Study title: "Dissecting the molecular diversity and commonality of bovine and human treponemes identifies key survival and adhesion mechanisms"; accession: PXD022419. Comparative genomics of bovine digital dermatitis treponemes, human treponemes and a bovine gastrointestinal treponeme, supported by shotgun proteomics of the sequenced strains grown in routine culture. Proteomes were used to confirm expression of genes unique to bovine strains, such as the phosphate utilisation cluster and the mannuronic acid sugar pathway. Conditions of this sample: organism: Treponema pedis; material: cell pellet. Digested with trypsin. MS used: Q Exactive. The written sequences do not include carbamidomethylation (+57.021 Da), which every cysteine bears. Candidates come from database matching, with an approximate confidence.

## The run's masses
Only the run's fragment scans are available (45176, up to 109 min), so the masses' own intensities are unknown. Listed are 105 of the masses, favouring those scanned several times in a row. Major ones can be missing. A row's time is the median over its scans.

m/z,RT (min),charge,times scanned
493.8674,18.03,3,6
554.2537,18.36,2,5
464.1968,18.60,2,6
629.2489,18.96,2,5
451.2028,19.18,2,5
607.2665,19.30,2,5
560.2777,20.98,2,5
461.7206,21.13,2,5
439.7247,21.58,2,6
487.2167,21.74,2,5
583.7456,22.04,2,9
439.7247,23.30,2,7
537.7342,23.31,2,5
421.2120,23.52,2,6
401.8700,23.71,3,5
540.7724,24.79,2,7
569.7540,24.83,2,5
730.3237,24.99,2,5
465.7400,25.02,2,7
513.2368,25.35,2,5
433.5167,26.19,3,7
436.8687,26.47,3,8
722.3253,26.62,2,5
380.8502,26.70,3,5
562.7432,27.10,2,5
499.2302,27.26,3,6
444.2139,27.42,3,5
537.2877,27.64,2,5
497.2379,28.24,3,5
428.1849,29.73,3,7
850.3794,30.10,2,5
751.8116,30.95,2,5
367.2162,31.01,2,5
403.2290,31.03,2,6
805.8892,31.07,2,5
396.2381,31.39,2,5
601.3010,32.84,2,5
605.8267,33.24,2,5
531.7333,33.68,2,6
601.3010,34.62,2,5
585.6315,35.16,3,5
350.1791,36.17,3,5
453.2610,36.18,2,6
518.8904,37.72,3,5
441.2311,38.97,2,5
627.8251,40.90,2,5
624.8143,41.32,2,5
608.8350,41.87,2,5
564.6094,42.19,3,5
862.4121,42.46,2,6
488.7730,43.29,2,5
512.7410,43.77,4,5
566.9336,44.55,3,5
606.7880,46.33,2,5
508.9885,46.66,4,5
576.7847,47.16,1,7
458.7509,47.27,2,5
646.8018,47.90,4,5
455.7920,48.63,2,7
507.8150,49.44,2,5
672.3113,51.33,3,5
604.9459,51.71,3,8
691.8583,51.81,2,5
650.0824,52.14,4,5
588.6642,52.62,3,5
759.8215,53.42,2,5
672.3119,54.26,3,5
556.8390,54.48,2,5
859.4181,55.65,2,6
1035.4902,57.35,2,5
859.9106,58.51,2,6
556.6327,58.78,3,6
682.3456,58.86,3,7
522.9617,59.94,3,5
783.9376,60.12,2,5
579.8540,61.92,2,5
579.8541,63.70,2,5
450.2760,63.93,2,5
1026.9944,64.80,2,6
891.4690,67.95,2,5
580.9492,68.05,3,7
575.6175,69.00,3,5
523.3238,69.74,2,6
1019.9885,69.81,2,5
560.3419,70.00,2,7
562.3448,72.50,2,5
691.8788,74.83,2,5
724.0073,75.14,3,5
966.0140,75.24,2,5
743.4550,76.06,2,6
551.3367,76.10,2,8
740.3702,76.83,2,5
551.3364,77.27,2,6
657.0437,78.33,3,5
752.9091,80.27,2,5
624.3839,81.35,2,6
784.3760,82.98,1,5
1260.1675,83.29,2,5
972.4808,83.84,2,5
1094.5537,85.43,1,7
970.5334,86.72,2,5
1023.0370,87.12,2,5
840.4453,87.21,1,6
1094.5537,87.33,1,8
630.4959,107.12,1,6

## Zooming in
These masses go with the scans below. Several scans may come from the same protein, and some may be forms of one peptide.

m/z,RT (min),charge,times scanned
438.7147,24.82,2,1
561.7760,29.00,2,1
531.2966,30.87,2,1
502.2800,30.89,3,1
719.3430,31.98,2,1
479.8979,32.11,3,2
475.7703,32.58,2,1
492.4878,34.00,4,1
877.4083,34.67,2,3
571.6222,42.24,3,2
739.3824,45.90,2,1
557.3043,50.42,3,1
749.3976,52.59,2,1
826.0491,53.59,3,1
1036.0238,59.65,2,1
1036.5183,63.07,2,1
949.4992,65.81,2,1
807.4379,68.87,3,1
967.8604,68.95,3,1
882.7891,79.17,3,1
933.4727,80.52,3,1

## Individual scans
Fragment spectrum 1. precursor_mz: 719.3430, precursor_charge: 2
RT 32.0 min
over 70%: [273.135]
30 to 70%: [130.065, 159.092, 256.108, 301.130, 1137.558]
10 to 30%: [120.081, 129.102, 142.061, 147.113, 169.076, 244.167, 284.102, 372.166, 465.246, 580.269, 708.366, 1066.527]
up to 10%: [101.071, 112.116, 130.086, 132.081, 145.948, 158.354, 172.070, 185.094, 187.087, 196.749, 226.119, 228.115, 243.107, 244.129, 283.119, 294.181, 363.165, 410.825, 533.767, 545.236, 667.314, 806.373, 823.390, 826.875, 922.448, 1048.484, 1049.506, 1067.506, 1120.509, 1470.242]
Top candidate: NWAGSVDKDGNFK
P(correct): 99%
Source protein: Lipoprotein (TPE_1566, S6A443, Treponema pedis)
Fragment ions: 120.08 F immonium, 129.10 y1-H2O, 130.09 y1-NH3, 147.11 y1, 159.09 W immonium, 172.07 GN internal, 244.13 DK internal, 273.14 a2, 283.12 b2-H2O, 284.10 b2-NH3, 294.18 y2, 301.13 b2, 372.17 b3, 465.25 y4, 533.77 y10^2, 580.27 y5, 708.37 y6, 806.37 y7-NH3, 823.39 y7, 922.45 y8, 1049.51 y10-NH3, 1066.53 y10, 1120.51 y11-NH3, 1137.56 y11

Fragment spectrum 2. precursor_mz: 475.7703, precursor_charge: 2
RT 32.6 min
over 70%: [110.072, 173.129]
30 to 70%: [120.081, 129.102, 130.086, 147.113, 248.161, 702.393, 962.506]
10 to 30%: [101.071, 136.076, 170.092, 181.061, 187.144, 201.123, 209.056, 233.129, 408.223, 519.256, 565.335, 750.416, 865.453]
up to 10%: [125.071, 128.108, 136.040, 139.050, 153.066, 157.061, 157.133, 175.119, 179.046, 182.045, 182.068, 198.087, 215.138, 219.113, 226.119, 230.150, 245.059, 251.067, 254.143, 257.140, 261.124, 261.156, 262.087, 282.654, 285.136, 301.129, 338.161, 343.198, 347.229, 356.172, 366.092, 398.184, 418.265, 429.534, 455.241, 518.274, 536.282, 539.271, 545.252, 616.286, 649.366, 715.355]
Top candidate: TVTIQFNK
P(correct): 99%
Source protein: Dentilisin component prtP like protein (prtP, S6A8U2, Treponema pedis)
Fragment ions: 101.07 Q immonium, 120.08 F immonium, 129.10 y1-H2O, 130.09 y1-NH3, 147.11 y1, 173.13 a2, 201.12 b2, 261.16 y2, 343.20 TIQ internal, 408.22 y3, 518.27 y4-H2O, 519.26 y4-NH3, 536.28 y4, 649.37 y5, 750.42 y6
Probably co-isolated: NM(ox)SDPYHFAVTK, 3+, precursor 475.89. Ions: 248.16 y2, 262.09 b2, 347.23 y3, 418.27 y4, 565.34 y5, 702.39 y6, 865.45 y7, 962.51 y8

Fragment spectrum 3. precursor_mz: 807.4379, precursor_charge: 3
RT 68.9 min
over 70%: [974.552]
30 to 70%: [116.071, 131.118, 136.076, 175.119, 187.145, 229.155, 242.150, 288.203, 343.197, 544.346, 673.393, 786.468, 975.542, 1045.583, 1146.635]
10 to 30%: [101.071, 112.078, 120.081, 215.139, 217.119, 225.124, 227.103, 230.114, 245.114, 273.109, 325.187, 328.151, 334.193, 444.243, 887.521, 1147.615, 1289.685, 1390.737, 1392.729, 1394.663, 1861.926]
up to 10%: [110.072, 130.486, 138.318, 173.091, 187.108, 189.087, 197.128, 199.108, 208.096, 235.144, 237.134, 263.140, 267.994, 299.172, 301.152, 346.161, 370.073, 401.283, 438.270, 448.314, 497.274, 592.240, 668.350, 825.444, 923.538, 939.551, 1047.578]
Top candidate: unknown

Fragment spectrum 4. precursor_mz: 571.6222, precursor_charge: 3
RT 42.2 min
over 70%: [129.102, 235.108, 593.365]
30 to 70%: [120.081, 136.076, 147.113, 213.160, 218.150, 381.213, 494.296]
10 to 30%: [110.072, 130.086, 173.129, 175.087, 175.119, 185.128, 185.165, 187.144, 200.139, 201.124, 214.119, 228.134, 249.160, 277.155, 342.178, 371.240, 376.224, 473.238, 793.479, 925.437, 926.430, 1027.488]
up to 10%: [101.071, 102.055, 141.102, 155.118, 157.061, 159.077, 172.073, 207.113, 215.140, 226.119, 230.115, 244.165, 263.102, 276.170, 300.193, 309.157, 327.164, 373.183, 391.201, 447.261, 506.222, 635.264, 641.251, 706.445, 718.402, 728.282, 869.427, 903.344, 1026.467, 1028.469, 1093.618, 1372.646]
Top candidate: DFKDENGNSIVLYAK
P(correct): 99%
Source protein: Dentilisin component prtP like protein (prtP, S6A8U2, Treponema pedis)
Fragment ions: 102.06 E immonium, 120.08 F immonium, 129.10 y1-H2O, 130.09 y1-NH3, 136.08 Y immonium, 147.11 y1, 172.07 NG internal, 185.17 IV-CO internal, 200.14 y2-H2O, 201.12 y2-NH3, 213.16 IV internal, 218.15 y2, 235.11 a2, 249.16 LY-CO internal, 263.10 b2, 276.17 FK internal, 277.16 LY internal, 300.19 SIV internal, 373.18 b3-H2O, 376.22 VLY internal, 381.21 y3, 391.20 b3, 447.26 VLYA internal, 494.30 y4, 506.22 b4, 593.37 y5, 635.26 b5, 706.45 y6, 793.48 y7, 903.34 b8-NH3

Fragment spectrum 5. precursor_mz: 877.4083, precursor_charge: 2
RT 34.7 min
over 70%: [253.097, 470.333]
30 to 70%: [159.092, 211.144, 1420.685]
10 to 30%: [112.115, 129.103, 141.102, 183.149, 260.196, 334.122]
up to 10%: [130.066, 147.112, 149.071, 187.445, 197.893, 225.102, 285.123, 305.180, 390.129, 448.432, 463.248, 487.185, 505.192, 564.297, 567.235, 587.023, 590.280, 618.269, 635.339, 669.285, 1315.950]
Top candidate: unknown

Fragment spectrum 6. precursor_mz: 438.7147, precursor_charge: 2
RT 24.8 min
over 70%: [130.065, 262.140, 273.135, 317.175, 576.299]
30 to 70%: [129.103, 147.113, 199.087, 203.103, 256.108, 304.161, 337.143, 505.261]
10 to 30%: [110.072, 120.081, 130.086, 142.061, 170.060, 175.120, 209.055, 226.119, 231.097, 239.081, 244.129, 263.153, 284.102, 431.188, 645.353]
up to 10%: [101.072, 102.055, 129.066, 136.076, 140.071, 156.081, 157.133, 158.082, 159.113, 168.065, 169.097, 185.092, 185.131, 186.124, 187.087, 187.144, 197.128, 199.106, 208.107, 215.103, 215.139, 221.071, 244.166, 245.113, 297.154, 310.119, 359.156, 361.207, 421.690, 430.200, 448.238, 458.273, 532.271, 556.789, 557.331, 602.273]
Relative to scan 1, this peptide measures about 561.26 Da lighter. Shared peaks include scan 1's y1. Shifted by that mass: that scan's y7 to 262.14 (y2 here), y10 to 505.26 (y5 here), y11 to 576.30 (y6 here).
Top candidate: NWAGSVDK
P(correct): 98%
Source protein: Lipoprotein (TPE_1566, S6A443, Treponema pedis)
Fragment ions: 129.10 y1-H2O, 130.09 y1-NH3, 147.11 y1, 244.13 y2-H2O, 245.11 y2-NH3, 262.14 y2, 273.14 a2, 284.10 b2-NH3, 359.16 GSVD internal, 361.21 y3, 430.20 precursor-NH3^2, 448.24 y4, 505.26 y5, 576.30 y6

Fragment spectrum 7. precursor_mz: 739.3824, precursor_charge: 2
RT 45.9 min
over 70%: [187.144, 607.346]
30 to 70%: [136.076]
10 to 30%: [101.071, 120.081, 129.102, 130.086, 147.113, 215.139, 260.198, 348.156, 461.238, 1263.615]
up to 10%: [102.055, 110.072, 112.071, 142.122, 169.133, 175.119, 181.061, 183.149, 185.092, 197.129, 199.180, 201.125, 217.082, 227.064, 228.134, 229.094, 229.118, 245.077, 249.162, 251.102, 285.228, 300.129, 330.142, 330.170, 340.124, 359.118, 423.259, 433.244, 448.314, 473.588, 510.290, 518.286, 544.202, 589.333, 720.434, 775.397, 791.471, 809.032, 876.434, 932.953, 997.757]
Top candidate: TLDENNALPSYLK
P(correct): 99%
Source protein: Dentilisin component prtP like protein (prtP, S6A8U2, Treponema pedis)
Fragment ions: 102.06 E immonium, 129.10 y1-H2O, 130.09 y1-NH3, 136.08 Y immonium, 147.11 y1, 185.09 PS internal, 187.14 a2, 197.13 b2-H2O, 201.13 LD-CO internal, 215.14 b2, 217.08 DE-CO internal, 229.09 NN internal, 229.12 LD internal, 245.08 DE internal, 251.10 SY internal, 260.20 y2, 300.13 NNA internal, 330.17 b3, 348.16 PSY internal, 359.12 DEN internal, 423.26 y3, 461.24 LPSY internal, 510.29 y4, 589.33 y5-H2O, 607.35 y5, 720.43 y6, 791.47 y7, 1263.62 y11

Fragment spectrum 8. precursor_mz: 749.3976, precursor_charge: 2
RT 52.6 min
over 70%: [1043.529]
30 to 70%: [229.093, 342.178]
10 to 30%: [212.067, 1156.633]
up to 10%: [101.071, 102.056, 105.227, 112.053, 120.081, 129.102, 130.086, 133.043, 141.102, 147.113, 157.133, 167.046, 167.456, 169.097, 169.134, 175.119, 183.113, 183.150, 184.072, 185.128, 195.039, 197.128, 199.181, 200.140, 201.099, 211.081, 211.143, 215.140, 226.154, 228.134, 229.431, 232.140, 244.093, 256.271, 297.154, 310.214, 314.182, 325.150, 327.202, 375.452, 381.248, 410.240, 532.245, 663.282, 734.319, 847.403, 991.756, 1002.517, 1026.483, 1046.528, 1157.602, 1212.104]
Top candidate: NNILPVIAMGNEGR
P(correct): 99%
Source protein: Dentilisin component prtP like protein (prtP, S6A8U2, Treponema pedis)
Fragment ions: 102.06 E immonium, 157.13 IA-CO internal, 169.13 PV-CO internal, 175.12 y1, 183.15 LP-CO internal, 185.13 IA internal, 197.13 PV internal, 200.14 NI-CO internal, 201.10 a2, 211.08 b2-H2O, 211.14 LP internal, 212.07 b2-NH3, 228.13 NI internal, 229.09 b2, 232.14 y2, 244.09 NE internal, 310.21 LPV internal, 314.18 a3, 325.15 b3-NH3, 342.18 b3, 381.25 PVIA internal, 532.25 y5, 663.28 y6, 734.32 y7, 847.40 y8, 1043.53 y10, 1156.63 y11

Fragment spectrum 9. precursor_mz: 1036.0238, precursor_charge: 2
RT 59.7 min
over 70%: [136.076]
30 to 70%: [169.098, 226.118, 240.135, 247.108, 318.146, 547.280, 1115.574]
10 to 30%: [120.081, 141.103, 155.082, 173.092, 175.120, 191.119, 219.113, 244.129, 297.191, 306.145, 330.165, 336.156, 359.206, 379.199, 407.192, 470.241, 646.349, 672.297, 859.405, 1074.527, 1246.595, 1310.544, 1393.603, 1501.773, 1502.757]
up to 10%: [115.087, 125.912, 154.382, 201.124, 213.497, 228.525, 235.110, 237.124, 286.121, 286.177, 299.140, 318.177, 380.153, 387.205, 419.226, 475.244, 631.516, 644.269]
Top candidate: YTAAYPAAFPGMLAVGATNGK
P(correct): 90%
Source protein: Dentilisin component prtP like protein (prtP, S6A8U2, Treponema pedis)
Fragment ions: 120.08 F immonium, 136.08 Y immonium, 141.10 PA-CO internal, 155.08 PG internal, 169.10 PA internal, 173.09 TA internal, 191.12 AF-CO internal, 219.11 AF internal, 226.12 TAA-H2O internal, 237.12 a2, 240.14 PAA internal, 244.13 TAA internal, 247.11 b2-H2O, 286.12 PGM internal, 306.15 AAY internal, 318.15 b3-H2O, 318.18 y3, 336.16 b3, 379.20 a4, 387.21 PAAF internal, 407.19 b4, 419.23 y4, 470.24 PGMLA internal, 547.28 y6, 646.35 y7, 1115.57 y12, 1501.77 y16

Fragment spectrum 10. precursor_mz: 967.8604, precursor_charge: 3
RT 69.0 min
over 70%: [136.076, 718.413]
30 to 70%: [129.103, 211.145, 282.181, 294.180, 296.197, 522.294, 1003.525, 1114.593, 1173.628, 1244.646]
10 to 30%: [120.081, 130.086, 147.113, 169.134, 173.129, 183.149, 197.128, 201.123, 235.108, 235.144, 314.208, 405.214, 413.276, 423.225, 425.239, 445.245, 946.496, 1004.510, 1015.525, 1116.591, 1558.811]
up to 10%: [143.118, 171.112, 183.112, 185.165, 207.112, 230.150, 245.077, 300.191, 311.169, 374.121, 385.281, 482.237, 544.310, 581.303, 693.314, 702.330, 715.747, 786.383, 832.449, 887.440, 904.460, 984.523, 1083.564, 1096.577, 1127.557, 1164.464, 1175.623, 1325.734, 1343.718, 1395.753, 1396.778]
Top candidate: ISLVDEETKVPLAYVAGLGNNPVVEFK
P(correct): 99%
Source protein: Dentilisin component prtP like protein (prtP, S6A8U2, Treponema pedis)
Fragment ions: 120.08 F immonium, 129.10 y1-H2O, 130.09 y1-NH3, 136.08 Y immonium, 143.12 VA-CO internal, 147.11 y1, 169.13 VP-CO internal, 171.11 VA internal, 173.13 a2, 183.11 b2-H2O, 183.15 PL-CO internal, 197.13 VP internal, 201.12 b2, 207.11 AY-CO internal, 211.15 PL internal, 230.15 TK internal, 235.11 AY internal, 245.08 DE internal, 282.18 PLA internal, 294.18 y2, 296.20 b3-H2O, 300.19 SLV internal, 311.17 NPV internal, 314.21 b3, 374.12 DEE internal, 385.28 a4, 405.21 y3-H2O, 413.28 b4, 423.23 y3, 425.24 PVVE internal, 445.25 PLAY internal, 522.29 y4, 544.31 PLAYV internal, 718.41 y6, 786.38 b7, 832.45 y7, 887.44 b8, 946.50 y8, 1003.53 y9, 1015.53 b9, 1083.56 b21-H2O^2, 1096.58 b10-H2O, 1114.59 b10, 1116.59 y10, 1173.63 y11, 1244.65 y12, 1325.73 y13-H2O, 1343.72 y13, 1395.75 b13, 1558.81 b14

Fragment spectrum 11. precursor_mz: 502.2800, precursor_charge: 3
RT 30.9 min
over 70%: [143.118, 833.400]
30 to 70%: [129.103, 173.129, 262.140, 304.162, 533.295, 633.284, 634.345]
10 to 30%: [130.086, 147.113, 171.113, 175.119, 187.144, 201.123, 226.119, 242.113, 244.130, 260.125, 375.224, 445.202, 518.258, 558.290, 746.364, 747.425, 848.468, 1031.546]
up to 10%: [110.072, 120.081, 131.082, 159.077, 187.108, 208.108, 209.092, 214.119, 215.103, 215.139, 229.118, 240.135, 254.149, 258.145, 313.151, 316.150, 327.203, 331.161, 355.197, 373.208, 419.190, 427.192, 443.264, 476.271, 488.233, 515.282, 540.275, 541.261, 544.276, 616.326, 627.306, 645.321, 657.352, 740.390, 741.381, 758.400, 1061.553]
Top candidate: ISDKNVTITGTIDK
P(correct): 99%
Source protein: Lipoprotein (TPE_1566, S6A443, Treponema pedis)
Fragment ions: 129.10 y1-H2O, 130.09 y1-NH3, 147.11 y1, 173.13 a2, 201.12 b2, 242.11 TGT-H2O internal, 244.13 y2-H2O, 258.15 y5-H2O^2, 260.13 TGT internal, 262.14 y2, 313.15 SDK-H2O internal, 316.15 b3, 331.16 SDK internal, 373.21 TITG internal, 375.22 y3, 443.26 KNVT internal, 445.20 SDKN internal, 476.27 y4, 515.28 b10^2, 533.30 y5, 540.28 b5-H2O, 541.26 b5-NH3, 558.29 b5, 616.33 y6-H2O, 634.35 y6, 657.35 b6, 740.39 b7-H2O, 741.38 b7-NH3, 747.43 y7, 758.40 b7, 848.47 y8
Probably co-isolated: AVSLDVDER, 2+, precursor 502.26. Ions: 171.11 b2, 175.12 y1, 304.16 y2, 419.19 y3, 518.26 y4, 633.28 y5, 746.36 y6, 833.40 y7

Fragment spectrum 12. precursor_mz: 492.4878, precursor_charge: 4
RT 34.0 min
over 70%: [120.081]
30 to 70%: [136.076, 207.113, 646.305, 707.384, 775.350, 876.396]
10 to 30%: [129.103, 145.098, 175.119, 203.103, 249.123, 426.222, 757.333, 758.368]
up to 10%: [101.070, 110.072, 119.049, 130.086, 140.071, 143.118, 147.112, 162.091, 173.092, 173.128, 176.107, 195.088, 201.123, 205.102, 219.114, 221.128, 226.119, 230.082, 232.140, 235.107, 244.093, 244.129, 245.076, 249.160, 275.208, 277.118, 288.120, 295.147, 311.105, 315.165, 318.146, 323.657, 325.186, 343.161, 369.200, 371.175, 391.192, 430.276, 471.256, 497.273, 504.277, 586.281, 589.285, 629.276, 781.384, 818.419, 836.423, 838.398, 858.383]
Top candidate: TADKVDGAVSFTEGYGHGR
P(correct): 99%
Source protein: Dentilisin component prtP like protein (prtP, S6A8U2, Treponema pedis)
Fragment ions: 110.07 H immonium, 120.08 F immonium, 136.08 Y immonium, 145.10 a2, 173.09 b2, 175.12 y1, 195.09 GH internal, 205.10 y4-NH3^2, 207.11 SF-CO internal, 221.13 FT-CO internal, 232.14 y2, 235.11 SF internal, 244.09 DGA internal, 244.13 DK internal, 249.12 FT internal, 288.12 b3, 295.15 y5^2, 315.17 ADK internal, 323.66 y6^2, 343.16 VDGA internal, 369.20 y3, 371.18 b8-NH3^2, 426.22 y4, 497.27 b5-H2O, 589.29 y5, 629.28 y6-NH3, 646.31 y6, 757.33 y7-H2O, 758.37 b8, 775.35 y7, 858.38 y8-H2O, 876.40 y8

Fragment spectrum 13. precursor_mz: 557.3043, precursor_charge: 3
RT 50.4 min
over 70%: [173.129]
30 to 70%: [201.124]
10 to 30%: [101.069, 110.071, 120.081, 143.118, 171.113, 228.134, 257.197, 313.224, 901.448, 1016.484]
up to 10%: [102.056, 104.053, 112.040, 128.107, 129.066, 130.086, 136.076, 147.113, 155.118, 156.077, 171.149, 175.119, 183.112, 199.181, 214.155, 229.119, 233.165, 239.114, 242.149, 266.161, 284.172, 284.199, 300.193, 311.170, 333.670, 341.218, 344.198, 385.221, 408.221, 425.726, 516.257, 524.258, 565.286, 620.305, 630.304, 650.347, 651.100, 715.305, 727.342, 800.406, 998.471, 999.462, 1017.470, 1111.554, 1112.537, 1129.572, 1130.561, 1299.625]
Top candidate: TVVAGIIDTGINMTHK
P(correct): 99%
Source protein: Dentilisin component prtP like protein (prtP, S6A8U2, Treponema pedis)
Fragment ions: 104.05 M immonium, 110.07 H immonium, 129.07 AG internal, 130.09 y1-NH3, 143.12 VA-CO internal, 147.11 y1, 171.11 VA internal, 173.13 a2, 183.11 b2-H2O, 201.12 b2, 228.13 IN internal, 229.12 ID internal, 239.11 TH internal, 242.15 AGI internal, 266.16 y2-H2O, 284.17 y2, 284.20 GII internal, 300.19 b3, 341.22 VAGI internal, 385.22 y3, 516.26 y4, 565.29 y10^2, 630.30 y5, 650.35 y12^2, 800.41 y7, 901.45 y8, 998.47 y9-H2O, 999.46 y9-NH3, 1016.48 y9, 1111.55 y10-H2O, 1112.54 y10-NH3, 1129.57 y10

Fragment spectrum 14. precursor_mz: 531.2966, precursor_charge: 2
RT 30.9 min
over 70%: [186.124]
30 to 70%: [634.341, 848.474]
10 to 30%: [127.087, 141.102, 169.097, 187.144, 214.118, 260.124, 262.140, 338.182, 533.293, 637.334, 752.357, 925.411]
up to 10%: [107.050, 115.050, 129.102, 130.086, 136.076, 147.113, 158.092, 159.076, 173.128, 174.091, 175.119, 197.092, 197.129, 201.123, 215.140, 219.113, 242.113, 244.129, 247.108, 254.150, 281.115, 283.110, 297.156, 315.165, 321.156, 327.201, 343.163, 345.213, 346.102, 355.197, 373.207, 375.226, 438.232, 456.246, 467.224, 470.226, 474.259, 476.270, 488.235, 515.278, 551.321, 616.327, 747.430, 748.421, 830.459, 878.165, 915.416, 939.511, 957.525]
Against scan 11, this peptide measures about 443.24 Da lighter. Recurring here: that scan's y1, y2, y3, y4, y5, y6, y7 and y8. Shifted by that mass: that scan's b6 to 214.12 (b2 here), b7 to 315.17 (b3 here).
Top candidate: NVTITGTIDK
P(correct): 99%
Source protein: Lipoprotein (TPE_1566, S6A443, Treponema pedis)
Fragment ions: 129.10 y1-H2O, 130.09 y1-NH3, 147.11 y1, 159.08 TG internal, 173.13 VT-CO internal, 186.12 a2, 187.14 TI-CO internal, 197.09 b2-NH3, 197.13 TI-H2O internal, 201.12 VT internal, 214.12 b2, 215.14 TI internal, 242.11 TGT-H2O internal, 244.13 y2-H2O, 260.12 TGT internal, 262.14 y2, 297.16 b3-H2O, 315.17 b3, 373.21 TITG internal, 375.23 y3, 476.27 y4, 515.28 y5-H2O, 533.29 y5, 616.33 y6-H2O, 634.34 y6, 747.43 y7, 830.46 y8-H2O, 848.47 y8
Probably co-isolated: M(ox)YDGIEYR, 2+, precursor 531.73. Ions: 175.12 y1, 338.18 y2, 467.22 y3, 637.33 y5, 752.36 y6, 915.42 y7

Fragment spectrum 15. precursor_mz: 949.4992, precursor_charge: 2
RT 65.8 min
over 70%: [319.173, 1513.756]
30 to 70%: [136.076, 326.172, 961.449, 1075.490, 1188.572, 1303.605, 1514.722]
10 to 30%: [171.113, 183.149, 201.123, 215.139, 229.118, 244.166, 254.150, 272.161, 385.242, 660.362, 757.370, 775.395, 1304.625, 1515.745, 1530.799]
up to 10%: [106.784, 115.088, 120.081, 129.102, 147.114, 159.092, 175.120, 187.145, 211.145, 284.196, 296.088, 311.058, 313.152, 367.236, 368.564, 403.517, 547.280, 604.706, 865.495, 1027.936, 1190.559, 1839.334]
Top candidate: IGLTPLDLNGEDIIDGSR
P(correct): 99%
Source protein: Dentilisin component prtP like protein (prtP, S6A8U2, Treponema pedis)
Fragment ions: 171.11 b2, 175.12 y1, 183.15 PL-CO internal, 187.15 LT-CO internal, 201.12 LD-CO internal, 211.15 PL internal, 215.14 LT internal, 229.12 LD internal, 254.15 GLT-H2O internal, 272.16 GLT internal, 284.20 b3, 319.17 y3, 326.17 PLD internal, 367.24 b4-H2O, 385.24 b4, 547.28 y5, 660.36 y6, 757.37 y14^2, 775.40 y7, 961.45 y9, 1075.49 y10, 1188.57 y11, 1303.61 y12, 1513.76 y14

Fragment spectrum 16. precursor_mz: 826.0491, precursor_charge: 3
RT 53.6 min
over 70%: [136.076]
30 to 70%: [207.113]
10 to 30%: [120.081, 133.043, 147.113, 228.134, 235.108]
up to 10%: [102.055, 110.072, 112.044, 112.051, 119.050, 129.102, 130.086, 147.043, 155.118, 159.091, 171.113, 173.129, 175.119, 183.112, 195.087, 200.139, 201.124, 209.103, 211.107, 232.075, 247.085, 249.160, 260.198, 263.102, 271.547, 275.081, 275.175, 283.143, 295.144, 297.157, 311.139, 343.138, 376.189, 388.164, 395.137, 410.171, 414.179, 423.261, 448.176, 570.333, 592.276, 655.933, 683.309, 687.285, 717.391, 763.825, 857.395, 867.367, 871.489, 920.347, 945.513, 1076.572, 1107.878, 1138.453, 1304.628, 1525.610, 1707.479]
Top candidate: YACNLAAHGTNNEDIDFFYIK
P(correct): 90%
Source protein: Dentilisin component prtP like protein (prtP, S6A8U2, Treponema pedis)
Fragment ions: 102.06 E immonium, 110.07 H immonium, 120.08 F immonium, 129.10 y1-H2O, 130.09 y1-NH3, 133.04 C(cam) immonium, 136.08 Y immonium, 147.11 y1, 195.09 HG internal, 200.14 NL-CO internal, 207.11 a2, 209.10 AH internal, 228.13 NL internal, 232.08 AC internal, 235.11 b2, 247.09 CN-CO internal, 260.20 y2, 263.10 DF internal, 275.08 CN internal, 283.14 FY-CO internal, 295.14 FF internal, 311.14 FY internal, 376.19 IDF internal, 388.16 CNL internal, 395.14 b3, 410.17 DFF internal, 423.26 y3, 570.33 y4, 717.39 y5, 945.51 y7

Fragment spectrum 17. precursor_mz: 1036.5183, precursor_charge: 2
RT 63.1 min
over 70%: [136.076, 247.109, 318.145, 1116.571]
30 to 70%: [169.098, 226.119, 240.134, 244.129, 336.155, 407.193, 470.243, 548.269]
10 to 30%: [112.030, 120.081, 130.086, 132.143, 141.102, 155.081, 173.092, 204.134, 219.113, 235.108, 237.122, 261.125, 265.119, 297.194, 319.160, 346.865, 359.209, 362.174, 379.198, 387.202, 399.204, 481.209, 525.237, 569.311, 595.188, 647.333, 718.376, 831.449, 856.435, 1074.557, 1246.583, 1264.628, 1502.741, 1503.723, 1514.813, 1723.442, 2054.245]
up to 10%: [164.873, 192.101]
Relative to scan 9, the neutral mass is about 0.99 Da heavier. The peaks in common include that scan's b3 and b4. Shifted by that mass: scan 9's y3 to 319.16, y6 to 548.27, y7 to 647.33, y12 to 1116.57.
Top candidate: YTAAYPAAFPGMLAVGATN(deam)GK
P(correct): 98%
Source protein: Dentilisin component prtP like protein (prtP, S6A8U2, Treponema pedis)
Fragment ions: 120.08 F immonium, 130.09 y1-NH3, 136.08 Y immonium, 141.10 PA-CO internal, 155.08 PG internal, 169.10 PA internal, 173.09 TA internal, 204.13 y2, 219.11 AF internal, 226.12 TAA-H2O internal, 235.11 AY internal, 237.12 a2, 240.13 PAA internal, 244.13 TAA internal, 247.11 b2-H2O, 261.13 YP internal, 265.12 b2, 318.15 b3-H2O, 319.16 y3, 336.16 b3, 379.20 a4, 387.20 PAAF internal, 399.20 PGML internal, 407.19 b4, 470.24 PGMLA internal, 548.27 y6, 569.31 PGMLAV internal, 647.33 y7, 718.38 y8, 831.45 y9, 1116.57 y12

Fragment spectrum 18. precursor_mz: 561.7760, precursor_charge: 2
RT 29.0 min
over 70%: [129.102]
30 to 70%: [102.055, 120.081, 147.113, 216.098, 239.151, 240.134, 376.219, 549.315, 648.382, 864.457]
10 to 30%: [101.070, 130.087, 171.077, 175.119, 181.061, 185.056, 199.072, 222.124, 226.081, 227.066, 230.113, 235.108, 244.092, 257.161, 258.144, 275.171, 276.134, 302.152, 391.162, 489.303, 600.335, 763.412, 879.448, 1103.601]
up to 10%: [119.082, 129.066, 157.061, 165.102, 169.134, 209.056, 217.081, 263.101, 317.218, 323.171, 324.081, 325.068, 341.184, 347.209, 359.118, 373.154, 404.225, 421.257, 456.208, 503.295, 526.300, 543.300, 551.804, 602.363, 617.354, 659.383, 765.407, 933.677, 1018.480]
Top candidate: NEDFQITQK
P(correct): 99%
Source protein: Dentilisin component prtP like protein (prtP, S6A8U2, Treponema pedis)
Fragment ions: 101.07 Q immonium, 102.06 E immonium, 120.08 F immonium, 129.10 y1-H2O, 130.09 y1-NH3, 147.11 y1, 216.10 a2, 226.08 b2-H2O, 227.07 b2-NH3, 244.09 b2, 258.14 y2-NH3, 275.17 y2, 359.12 b3, 376.22 y3, 391.16 DFQ internal, 489.30 y4, 600.34 y5-NH3, 617.35 y5, 879.45 y7
Probably co-isolated: QKTDVGAFVR, 2+, precursor 560.81. Ions: 175.12 y1, 257.16 b2, 421.26 y3, 549.32 y5, 648.38 y6, 763.41 y7, 864.46 y8

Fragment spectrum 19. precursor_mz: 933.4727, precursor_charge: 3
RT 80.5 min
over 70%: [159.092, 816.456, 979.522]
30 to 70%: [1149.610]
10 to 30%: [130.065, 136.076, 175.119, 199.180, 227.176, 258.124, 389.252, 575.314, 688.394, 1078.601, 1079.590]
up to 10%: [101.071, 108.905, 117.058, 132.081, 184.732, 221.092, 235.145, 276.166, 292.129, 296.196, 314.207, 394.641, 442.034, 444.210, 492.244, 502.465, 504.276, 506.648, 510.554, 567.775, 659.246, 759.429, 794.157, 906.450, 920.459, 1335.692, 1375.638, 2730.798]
Top candidate: LISYQSLDVDGGGSAWAVYGALADLTR
P(correct): 99%
Source protein: Dentilisin component prtP like protein (prtP, S6A8U2, Treponema pedis)
Fragment ions: 101.07 Q immonium, 136.08 Y immonium, 159.09 W immonium, 175.12 y1, 199.18 a2, 221.09 YG internal, 227.18 b2, 258.12 AW internal, 276.17 y2, 292.13 YQ internal, 296.20 b3-H2O, 314.21 b3, 389.25 y3, 444.21 QSLD internal, 492.24 ISYQ internal, 504.28 y4, 575.31 y5, 688.39 y6, 759.43 y7, 816.46 y8, 920.46 b8, 979.52 y9, 1078.60 y10, 1149.61 y11, 1335.69 y12, 1375.64 b14-NH3

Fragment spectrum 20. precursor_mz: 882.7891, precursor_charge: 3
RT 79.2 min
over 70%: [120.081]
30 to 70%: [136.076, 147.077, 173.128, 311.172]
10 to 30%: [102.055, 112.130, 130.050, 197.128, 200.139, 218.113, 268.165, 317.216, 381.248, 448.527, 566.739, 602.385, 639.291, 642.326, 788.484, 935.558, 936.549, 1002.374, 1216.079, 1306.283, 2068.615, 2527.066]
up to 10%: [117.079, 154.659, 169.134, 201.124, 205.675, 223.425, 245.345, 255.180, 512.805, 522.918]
Top candidate: TVPVNMSLGGSYGTEFAFSVLTAAVK
P(correct): 60%
Source protein: Dentilisin component prtP like protein (prtP, S6A8U2, Treponema pedis), if the peptide is right
Fragment ions: 102.06 E immonium, 120.08 F immonium, 136.08 Y immonium, 173.13 a2, 201.12 b2, 311.17 PVN internal, 317.22 y3, 602.39 y6, 642.33 b6, 788.48 y8, 935.56 y9

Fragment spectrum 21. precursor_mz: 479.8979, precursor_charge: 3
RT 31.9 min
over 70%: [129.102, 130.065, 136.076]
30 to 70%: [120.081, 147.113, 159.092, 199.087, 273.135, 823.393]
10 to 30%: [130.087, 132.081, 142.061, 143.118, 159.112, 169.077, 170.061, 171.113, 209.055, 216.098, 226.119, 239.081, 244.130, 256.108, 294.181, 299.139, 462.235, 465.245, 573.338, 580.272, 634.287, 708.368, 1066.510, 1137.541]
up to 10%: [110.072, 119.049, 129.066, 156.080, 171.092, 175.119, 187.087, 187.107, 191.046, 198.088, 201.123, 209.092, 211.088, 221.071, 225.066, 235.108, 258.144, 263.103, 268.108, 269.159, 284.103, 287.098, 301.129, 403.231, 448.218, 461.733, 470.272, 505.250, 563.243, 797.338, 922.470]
Same neutral mass as scan 1, at another charge and at about the same time. The peaks in common include scan 1's y1, y2, y4, y5, y6, y7, y10 and y11.
Top candidate: NWAGSVDKDGNFK
P(correct): 99%
Source protein: Lipoprotein (TPE_1566, S6A443, Treponema pedis)
Fragment ions: 120.08 F immonium, 129.10 y1-H2O, 130.09 y1-NH3, 147.11 y1, 159.09 W immonium, 198.09 AGS-H2O internal, 216.10 AGS internal, 226.12 GSV-H2O internal, 244.13 GSV internal, 273.14 a2, 284.10 b2-NH3, 287.10 DGN internal, 294.18 y2, 301.13 b2, 448.22 y4-NH3, 461.73 y8^2, 465.25 y4, 505.25 y9^2, 563.24 y5-NH3, 580.27 y5, 708.37 y6, 823.39 y7, 922.47 y8, 1066.51 y10, 1137.54 y11

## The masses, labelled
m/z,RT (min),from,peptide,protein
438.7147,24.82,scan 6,NWAGSVDK,Lipoprotein (S6A443)
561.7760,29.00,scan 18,NEDFQITQK,prtP
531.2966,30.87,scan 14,NVTITGTIDK,Lipoprotein (S6A443)
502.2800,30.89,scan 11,ISDKNVTITGTIDK,Lipoprotein (S6A443)
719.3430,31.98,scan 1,NWAGSVDKDGNFK,Lipoprotein (S6A443)
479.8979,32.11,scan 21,NWAGSVDKDGNFK,Lipoprotein (S6A443)
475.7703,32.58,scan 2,TVTIQFNK,prtP
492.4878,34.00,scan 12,TADKVDGAVSFTEGYGHGR,prtP
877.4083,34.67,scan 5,no label,-
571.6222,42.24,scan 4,DFKDENGNSIVLYAK,prtP
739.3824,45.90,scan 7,TLDENNALPSYLK,prtP
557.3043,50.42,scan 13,TVVAGIIDTGINMTHK,prtP
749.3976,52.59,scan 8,NNILPVIAMGNEGR,prtP
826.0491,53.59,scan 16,YACNLAAHGTNNEDIDFFYIK,prtP
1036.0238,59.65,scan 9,YTAAYPAAFPGMLAVGATNGK,prtP
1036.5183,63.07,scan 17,YTAAYPAAFPGMLAVGATN(deam)GK,prtP
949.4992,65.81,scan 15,IGLTPLDLNGEDIIDGSR,prtP
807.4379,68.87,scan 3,no label,-
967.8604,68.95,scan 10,ISLVDEETKVPLAYVAGLGNNPVVEFK,prtP
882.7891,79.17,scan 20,TVPVNMSLGGSYGTEFAFSVLTAAVK (uncertain),"prtP, if the peptide is right"
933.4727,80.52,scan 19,LISYQSLDVDGGGSAWAVYGALADLTR,prtP

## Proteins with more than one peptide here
- Scans 1, 6, 11, 14 and 21: 4 peptides of Lipoprotein (TPE_1566, S6A443, Treponema pedis). These scans cover residues 51-63 and 93-106 of its 129 residues.
- Scans 2, 4, 7, 8, 9, 10, 12, 13, 15, 16, 17, 18 and 19: 12 peptides of Dentilisin component prtP like protein (prtP, S6A8U2, Treponema pedis). These scans cover residues 185-215, 274-300, 313-334, 361-395, 469-487, 529-555, 586-593, 679-696 and 724-744 of its 746 residues. Scan 20 may belong here too.